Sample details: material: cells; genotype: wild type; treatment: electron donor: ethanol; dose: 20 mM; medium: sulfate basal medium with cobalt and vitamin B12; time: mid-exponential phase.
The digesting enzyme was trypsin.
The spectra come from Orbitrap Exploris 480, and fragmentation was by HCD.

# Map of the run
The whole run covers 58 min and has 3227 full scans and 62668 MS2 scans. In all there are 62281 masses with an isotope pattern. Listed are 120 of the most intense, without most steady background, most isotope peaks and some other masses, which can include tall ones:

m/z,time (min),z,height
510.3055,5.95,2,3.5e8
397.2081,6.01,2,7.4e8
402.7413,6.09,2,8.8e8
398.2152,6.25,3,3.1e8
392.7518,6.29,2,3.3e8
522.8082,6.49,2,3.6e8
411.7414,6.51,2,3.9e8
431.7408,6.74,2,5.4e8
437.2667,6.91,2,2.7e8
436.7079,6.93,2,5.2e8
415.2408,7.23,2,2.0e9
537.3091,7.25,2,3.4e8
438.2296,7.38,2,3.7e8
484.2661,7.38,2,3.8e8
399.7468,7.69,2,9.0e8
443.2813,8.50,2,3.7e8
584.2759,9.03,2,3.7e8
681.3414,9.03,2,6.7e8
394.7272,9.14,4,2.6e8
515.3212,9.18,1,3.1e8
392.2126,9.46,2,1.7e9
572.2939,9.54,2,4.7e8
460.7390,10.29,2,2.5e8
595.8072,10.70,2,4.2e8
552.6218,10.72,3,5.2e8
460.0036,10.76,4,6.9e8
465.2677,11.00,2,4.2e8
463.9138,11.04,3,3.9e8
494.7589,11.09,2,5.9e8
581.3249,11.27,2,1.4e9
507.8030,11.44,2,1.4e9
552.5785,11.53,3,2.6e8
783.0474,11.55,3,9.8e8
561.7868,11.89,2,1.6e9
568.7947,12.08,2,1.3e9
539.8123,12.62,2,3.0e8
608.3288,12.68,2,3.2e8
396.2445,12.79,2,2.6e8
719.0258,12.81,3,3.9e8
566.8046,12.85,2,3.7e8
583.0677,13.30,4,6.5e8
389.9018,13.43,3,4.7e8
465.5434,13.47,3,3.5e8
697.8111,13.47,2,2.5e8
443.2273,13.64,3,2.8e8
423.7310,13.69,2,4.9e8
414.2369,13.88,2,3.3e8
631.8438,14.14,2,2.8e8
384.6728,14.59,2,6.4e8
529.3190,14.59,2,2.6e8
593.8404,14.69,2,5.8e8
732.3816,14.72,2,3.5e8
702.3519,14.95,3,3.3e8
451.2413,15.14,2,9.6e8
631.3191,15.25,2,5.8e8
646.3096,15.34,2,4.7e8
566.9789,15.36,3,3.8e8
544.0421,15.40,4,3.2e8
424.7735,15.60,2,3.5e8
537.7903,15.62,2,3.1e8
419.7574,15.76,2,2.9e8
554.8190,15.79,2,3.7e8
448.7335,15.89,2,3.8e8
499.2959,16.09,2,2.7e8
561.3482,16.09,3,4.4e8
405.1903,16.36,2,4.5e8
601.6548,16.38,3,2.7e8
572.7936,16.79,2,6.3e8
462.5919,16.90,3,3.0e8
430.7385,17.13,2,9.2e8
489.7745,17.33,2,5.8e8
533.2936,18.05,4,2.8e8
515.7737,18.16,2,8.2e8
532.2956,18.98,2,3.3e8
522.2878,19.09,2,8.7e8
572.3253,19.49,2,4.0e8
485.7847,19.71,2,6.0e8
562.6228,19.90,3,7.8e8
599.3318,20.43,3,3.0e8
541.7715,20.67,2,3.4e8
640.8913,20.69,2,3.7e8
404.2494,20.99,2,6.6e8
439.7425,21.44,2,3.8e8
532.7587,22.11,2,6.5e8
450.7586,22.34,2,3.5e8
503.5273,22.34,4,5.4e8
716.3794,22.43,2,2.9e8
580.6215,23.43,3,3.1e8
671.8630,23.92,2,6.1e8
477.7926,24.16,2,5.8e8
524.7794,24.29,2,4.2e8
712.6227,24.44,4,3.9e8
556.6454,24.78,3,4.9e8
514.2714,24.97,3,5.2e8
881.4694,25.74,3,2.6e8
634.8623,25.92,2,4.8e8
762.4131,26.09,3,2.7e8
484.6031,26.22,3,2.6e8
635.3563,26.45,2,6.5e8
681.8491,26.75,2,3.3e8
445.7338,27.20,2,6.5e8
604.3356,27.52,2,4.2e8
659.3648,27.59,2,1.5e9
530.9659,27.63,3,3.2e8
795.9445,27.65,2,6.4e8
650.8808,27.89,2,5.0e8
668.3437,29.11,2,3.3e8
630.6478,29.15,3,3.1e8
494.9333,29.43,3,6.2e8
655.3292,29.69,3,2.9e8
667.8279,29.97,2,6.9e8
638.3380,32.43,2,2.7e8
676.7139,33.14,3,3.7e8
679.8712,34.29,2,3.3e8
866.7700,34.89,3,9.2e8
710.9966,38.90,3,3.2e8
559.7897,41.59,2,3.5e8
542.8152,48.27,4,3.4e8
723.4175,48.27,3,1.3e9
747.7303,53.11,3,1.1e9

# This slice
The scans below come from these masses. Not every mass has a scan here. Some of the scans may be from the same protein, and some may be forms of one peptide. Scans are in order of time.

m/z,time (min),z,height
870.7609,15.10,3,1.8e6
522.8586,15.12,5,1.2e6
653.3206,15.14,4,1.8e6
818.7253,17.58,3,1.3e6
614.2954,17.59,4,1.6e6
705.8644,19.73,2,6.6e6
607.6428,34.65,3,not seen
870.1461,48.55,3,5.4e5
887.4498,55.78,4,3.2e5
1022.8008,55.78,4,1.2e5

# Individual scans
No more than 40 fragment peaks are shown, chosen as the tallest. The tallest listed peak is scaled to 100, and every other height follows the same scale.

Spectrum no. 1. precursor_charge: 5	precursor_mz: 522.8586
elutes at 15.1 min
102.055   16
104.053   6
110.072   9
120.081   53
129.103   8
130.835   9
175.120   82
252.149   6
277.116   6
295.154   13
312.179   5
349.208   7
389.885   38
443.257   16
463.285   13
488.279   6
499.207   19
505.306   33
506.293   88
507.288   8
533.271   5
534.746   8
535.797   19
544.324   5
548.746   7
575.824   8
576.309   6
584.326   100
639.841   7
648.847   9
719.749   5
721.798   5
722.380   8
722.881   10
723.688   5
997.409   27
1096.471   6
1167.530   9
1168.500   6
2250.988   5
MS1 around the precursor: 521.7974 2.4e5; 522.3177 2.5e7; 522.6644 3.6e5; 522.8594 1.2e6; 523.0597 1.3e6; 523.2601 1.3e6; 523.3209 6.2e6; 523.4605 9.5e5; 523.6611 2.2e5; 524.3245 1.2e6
Assignment: MAGHLEGEGDVAFEPGQGAGRPGSKR - 90%
From: Uncharacterized protein (C3Y92_14325, A0A4P6HNU4, Solidesulfovibrio carbinolicus)
Peaks accounted for:
- 102.055: E immonium
- 104.053: M immonium
- 110.072: H immonium
- 120.081: F immonium
- 175.120: y1
- 389.885: y12+++
- 443.257: y9++
- 499.207: b10++
- 507.288: y10++
- 535.797: y11++
- 544.324: y5
- 548.746: b11++
- 584.326: y12++
- 639.841: y13-H2O++
- 648.847: y13++
- 722.380: y14++
- 722.881: y14++ 13C
- 997.409: b10
- 1096.471: b11

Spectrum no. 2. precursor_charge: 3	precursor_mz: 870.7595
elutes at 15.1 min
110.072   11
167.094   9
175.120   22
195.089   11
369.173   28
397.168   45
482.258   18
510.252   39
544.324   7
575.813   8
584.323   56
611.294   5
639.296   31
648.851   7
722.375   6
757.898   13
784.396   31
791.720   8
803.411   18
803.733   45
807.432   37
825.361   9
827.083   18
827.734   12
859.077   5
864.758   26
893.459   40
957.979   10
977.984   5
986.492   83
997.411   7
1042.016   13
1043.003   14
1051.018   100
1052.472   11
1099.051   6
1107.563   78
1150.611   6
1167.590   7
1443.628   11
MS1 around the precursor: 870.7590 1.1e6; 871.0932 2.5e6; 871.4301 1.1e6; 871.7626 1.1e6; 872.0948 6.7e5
The same neutral mass as scan 1, at another charge and at about the same time. Shared peaks include scan 1's b10, y1, y5, y12++, y13++ and y14++.
Assignment: MAGHLEGEGDVAFEPGQGAGRPGSKR - 90%
From: Uncharacterized protein (C3Y92_14325, A0A4P6HNU4, Solidesulfovibrio carbinolicus)
Peaks accounted for:
- 110.072: H immonium
- 167.094: GH-CO internal
- 175.120: y1
- 195.089: GH internal
- 369.173: a4
- 397.168: b4
- 482.258: a5
- 510.252: b5
- 544.324: y5
- 575.813: y12-NH3++
- 584.323: y12++
- 639.296: b6
- 648.851: y13++
- 722.375: y14++
- 757.898: y15++
- 784.396: y23+++
- 807.432: y16++
- 825.361: b8
- 827.083: y25+++
- 864.758: p-H2O+++
- 893.459: y18++
- 957.979: y19++
- 977.984: y20-NH3++
- 986.492: y20++
- 997.411: b10
- 1042.016: y21-H2O++
- 1051.018: y21++
- 1099.051: y22-NH3++
- 1107.563: y22++
- 1150.611: y12-NH3
- 1443.628: b14

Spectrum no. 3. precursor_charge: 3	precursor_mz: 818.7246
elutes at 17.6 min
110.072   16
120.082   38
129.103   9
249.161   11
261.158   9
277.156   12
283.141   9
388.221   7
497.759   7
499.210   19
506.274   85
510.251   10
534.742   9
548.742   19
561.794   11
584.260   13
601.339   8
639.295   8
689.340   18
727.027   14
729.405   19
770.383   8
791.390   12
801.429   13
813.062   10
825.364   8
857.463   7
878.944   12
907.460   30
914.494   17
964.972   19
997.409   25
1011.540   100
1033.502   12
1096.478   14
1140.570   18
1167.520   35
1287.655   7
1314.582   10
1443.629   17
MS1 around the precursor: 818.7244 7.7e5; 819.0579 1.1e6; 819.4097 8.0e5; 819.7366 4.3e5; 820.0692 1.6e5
Compared with scan 1, this peptide measures about 156.10 Da lighter. Shared peaks include that scan's b10, b10++, b11 and b11++. Moved by the same mass, divided by the ion's charge: scan 1's y5 to 388.221 (y4 here), y12++ to 506.274 (y11++ here).
Assignment: MAGHLEGEGDVAFEPGQGAGRPGSK - 99%
From: Uncharacterized protein (C3Y92_14325, A0A4P6HNU4, Solidesulfovibrio carbinolicus)
Peaks accounted for:
- 110.072: H immonium
- 120.082: F immonium
- 129.103: y1-H2O
- 283.141: PGQ internal
- 388.221: y4
- 497.759: y11-NH3++
- 499.210: b10++
- 506.274: y11++
- 510.251: b5
- 548.742: b11++
- 561.794: y12-H2O++
- 584.260: b12++
- 601.339: y6
- 639.295: b6
- 729.405: y8
- 825.364: b8
- 857.463: y9
- 914.494: y10
- 997.409: b10
- 1011.540: y11
- 1096.478: b11
- 1140.570: y12
- 1167.520: b12
- 1287.655: y13
- 1314.582: b13
- 1443.629: b14

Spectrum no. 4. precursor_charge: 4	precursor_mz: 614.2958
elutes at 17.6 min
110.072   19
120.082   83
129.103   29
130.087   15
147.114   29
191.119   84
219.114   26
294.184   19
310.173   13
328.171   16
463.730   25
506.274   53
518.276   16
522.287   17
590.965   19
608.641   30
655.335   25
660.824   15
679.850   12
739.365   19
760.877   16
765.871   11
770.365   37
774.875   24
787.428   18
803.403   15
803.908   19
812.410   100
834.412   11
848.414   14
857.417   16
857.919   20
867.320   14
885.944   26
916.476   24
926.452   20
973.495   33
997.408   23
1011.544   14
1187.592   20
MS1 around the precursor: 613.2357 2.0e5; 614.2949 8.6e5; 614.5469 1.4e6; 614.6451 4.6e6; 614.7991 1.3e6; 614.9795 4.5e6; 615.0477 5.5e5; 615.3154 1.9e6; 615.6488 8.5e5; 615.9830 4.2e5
The same neutral mass as scan 3, in a different charge state and at about the same time. Recurring here: scan 3's b10, y11 and y11++.
Assignment: MAGHLEGEGDVAFEPGQGAGRPGSK - 60%
From: Uncharacterized protein (C3Y92_14325, A0A4P6HNU4, Solidesulfovibrio carbinolicus), if the peptide is right
Peaks accounted for:
- 110.072: H immonium
- 120.082: F immonium
- 129.103: y1-H2O
- 130.087: y1-NH3
- 147.114: y1
- 506.274: y11++
- 679.850: y14++
- 997.408: b10
- 1011.544: y11
Likely also present: AFFRPPAEGVDHSHFK (3+, m/z 614.65): b2 219.114, y2 294.184, y4 518.276, b4 522.287, y5 655.335, y6 770.365, b7 787.428, b8 916.476, y8 926.452, b9 973.495, b11 1187.592

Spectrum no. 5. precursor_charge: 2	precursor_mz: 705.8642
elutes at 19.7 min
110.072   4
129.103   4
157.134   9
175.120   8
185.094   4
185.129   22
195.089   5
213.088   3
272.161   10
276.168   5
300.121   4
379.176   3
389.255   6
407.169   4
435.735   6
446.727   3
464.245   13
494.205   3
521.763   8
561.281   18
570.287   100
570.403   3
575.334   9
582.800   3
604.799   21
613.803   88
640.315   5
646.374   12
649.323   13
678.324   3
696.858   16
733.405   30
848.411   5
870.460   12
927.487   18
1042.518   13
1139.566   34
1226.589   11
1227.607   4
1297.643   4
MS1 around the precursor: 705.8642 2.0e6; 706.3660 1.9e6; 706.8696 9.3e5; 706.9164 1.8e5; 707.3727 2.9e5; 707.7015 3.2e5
Assignment: LASPDGHSAWLTR - 99%
From: Uncharacterized protein (C3Y92_14325, A0A4P6HNU4, Solidesulfovibrio carbinolicus)
Peaks accounted for:
- 110.072: H immonium
- 157.134: a2
- 175.120: y1
- 185.094: SP internal
- 185.129: b2
- 195.089: GH internal
- 213.088: PD internal
- 272.161: b3
- 276.168: y2
- 300.121: SPD internal
- 389.255: y3
- 407.169: PDGH internal
- 435.735: y7++
- 464.245: y8++
- 494.205: PDGHS internal
- 521.763: y9++
- 561.281: y10-H2O++
- 570.287: y10++
- 575.334: y4
- 604.799: y11-H2O++
- 613.803: y11++
- 640.315: y12-H2O++
- 646.374: y5
- 649.323: y12++
- 678.324: b7
- 696.858: p-H2O++
- 733.405: y6
- 870.460: y7
- 927.487: y8
- 1042.518: y9
- 1139.566: y10
- 1226.589: y11
- 1297.643: y12

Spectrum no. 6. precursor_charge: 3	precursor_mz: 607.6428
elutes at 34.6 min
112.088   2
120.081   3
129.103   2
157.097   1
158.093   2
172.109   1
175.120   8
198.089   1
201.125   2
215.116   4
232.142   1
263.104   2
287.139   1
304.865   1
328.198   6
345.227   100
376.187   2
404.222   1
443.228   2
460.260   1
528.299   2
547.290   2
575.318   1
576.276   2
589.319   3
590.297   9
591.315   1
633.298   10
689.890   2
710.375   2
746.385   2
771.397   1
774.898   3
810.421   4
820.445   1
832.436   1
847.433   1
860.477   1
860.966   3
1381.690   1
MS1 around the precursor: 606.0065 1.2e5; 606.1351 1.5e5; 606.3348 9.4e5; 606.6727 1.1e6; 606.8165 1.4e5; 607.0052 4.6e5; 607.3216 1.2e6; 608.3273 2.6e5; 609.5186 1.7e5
Assignment: GTGAPMLGFAATLGGDTAGR - 90%
From: Uncharacterized protein (C3Y92_14325, A0A4P6HNU4, Solidesulfovibrio carbinolicus)
Peaks accounted for:
- 112.088: R-NH3 immonium
- 120.081: F immonium
- 158.093: y1-NH3
- 175.120: y1
- 198.089: b3-H2O
- 215.116: y2-NH3
- 232.142: y2
- 287.139: b4
- 576.276: y6
- 633.298: y7
- 746.385: y8
- 847.433: y9

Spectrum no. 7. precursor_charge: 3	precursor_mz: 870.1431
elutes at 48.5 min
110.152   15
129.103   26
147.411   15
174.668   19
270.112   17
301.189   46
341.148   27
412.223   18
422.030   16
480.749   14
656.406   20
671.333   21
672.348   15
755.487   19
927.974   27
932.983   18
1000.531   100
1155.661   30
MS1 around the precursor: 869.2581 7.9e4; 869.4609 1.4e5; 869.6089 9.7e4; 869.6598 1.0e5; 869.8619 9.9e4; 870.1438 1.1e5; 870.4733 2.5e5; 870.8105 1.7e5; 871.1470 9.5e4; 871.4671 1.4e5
Assignment: NGEFLRSPVPGDALESLAVILEPKG - 60%
From: Uncharacterized protein (C3Y92_14325, A0A4P6HNU4, Solidesulfovibrio carbinolicus), if the peptide is right
Peaks accounted for:
- 301.189: y3
- 341.148: PGDA internal
- 412.223: y4-H2O
- 656.406: y6
- 1000.531: b9
- 1155.661: y11

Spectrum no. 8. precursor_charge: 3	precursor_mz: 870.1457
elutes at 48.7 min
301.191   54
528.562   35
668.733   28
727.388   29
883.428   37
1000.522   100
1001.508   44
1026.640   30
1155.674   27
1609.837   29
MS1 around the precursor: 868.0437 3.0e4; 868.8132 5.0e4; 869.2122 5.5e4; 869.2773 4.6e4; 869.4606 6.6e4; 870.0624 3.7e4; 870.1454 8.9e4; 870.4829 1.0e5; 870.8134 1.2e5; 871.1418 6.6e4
Assignment: NGEFLRSPVPGDALESLAVILEPKG - 60%
From: Uncharacterized protein (C3Y92_14325, A0A4P6HNU4, Solidesulfovibrio carbinolicus), if the peptide is right
Peaks accounted for:
- 301.191: y3
- 727.388: b14++
- 1000.522: b9
- 1026.640: y10
- 1155.674: y11

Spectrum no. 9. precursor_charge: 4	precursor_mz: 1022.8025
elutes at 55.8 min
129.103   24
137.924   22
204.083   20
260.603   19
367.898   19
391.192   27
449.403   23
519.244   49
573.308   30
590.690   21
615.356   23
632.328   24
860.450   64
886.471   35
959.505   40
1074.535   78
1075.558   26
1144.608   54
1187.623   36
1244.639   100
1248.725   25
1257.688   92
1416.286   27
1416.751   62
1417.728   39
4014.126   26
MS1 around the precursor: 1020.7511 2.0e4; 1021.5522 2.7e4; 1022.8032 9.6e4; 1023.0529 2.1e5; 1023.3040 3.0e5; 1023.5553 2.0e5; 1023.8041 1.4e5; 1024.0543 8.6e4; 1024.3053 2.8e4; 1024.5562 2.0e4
Assignment: IVKGDNFLEAGLPESFNVLVKELMSLGLDVDLIQDEK - 90%
From: DNA-directed RNA polymerase subunit beta (rpoB, A0A4P6HLU9, Solidesulfovibrio carbinolicus)
Peaks accounted for:
- 129.103: y1-H2O
- 519.244: y4
- 632.328: y5
- 860.450: y7
- 959.505: y8
- 1074.535: y9
- 1144.608: b11
- 1187.623: y10
- 1244.639: y11
- 1257.688: b12

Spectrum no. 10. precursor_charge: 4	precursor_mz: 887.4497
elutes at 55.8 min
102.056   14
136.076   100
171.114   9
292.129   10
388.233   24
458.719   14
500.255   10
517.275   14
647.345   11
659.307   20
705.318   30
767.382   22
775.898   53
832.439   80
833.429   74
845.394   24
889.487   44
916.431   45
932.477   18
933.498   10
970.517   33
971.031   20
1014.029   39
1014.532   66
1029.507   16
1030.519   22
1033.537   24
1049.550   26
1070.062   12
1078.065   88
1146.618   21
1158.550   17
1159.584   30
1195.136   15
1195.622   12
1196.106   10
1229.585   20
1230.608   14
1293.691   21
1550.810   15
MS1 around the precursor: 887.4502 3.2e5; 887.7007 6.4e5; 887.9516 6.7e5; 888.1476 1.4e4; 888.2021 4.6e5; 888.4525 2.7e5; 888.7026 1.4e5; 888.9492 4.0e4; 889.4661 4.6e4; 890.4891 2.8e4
Assignment: LGEMEVWALEAYGASYLLQEFLTVKSDDVGGR - 99%
From: DNA-directed RNA polymerase subunit beta (rpoB, A0A4P6HLU9, Solidesulfovibrio carbinolicus)
Peaks accounted for:
- 102.056: E immonium
- 136.076: Y immonium
- 171.114: b2
- 292.129: AYG internal
- 388.233: y4
- 500.255: WALE internal
- 517.275: y10++
- 647.345: y12++
- 659.307: b6
- 705.318: y7
- 767.382: y14-NH3++
- 775.898: y14++
- 832.439: y15++
- 833.429: y8
- 845.394: b7
- 916.431: b8
- 932.477: y9
- 970.517: y17++
- 1014.029: y18++
- 1014.532: y18++ 13C
- 1029.507: b9
- 1033.537: y10
- 1049.550: y19++
- 1078.065: y20++
- 1146.618: y11
- 1158.550: b10
- 1159.584: y21++
- 1229.585: b11
- 1293.691: y12
- 1550.810: y14

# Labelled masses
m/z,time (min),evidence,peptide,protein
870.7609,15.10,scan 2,MAGHLEGEGDVAFEPGQGAGRPGSKR,Uncharacterized protein (A0A4P6HNU4)
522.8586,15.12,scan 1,MAGHLEGEGDVAFEPGQGAGRPGSKR,Uncharacterized protein (A0A4P6HNU4)
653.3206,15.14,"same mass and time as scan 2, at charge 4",MAGHLEGEGDVAFEPGQGAGRPGSKR,Uncharacterized protein (A0A4P6HNU4)
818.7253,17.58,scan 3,MAGHLEGEGDVAFEPGQGAGRPGSK,Uncharacterized protein (A0A4P6HNU4)
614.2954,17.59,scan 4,MAGHLEGEGDVAFEPGQGAGRPGSK (uncertain),"Uncharacterized protein (A0A4P6HNU4), if the peptide is right"
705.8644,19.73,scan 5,LASPDGHSAWLTR,Uncharacterized protein (A0A4P6HNU4)
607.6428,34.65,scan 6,GTGAPMLGFAATLGGDTAGR,Uncharacterized protein (A0A4P6HNU4)
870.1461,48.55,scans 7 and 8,NGEFLRSPVPGDALESLAVILEPKG (uncertain),"Uncharacterized protein (A0A4P6HNU4), if the peptide is right"
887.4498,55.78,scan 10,LGEMEVWALEAYGASYLLQEFLTVKSDDVGGR,rpoB
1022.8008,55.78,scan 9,IVKGDNFLEAGLPESFNVLVKELMSLGLDVDLIQDEK,rpoB

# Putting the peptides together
- Scans 1, 2, 3, 5 and 6: 4 peptides of Uncharacterized protein (C3Y92_14325, A0A4P6HNU4, Solidesulfovibrio carbinolicus). These scans cover residues 64-76, 224-249 and 291-310 of its 354 residues. Scans 4, 7 and 8 may belong here too.
- Scans 9 and 10: 2 peptides of DNA-directed RNA polymerase subunit beta (rpoB, A0A4P6HLU9, Solidesulfovibrio carbinolicus). These scans cover residues 1286-1317 and 1324-1360 of its 1369 residues.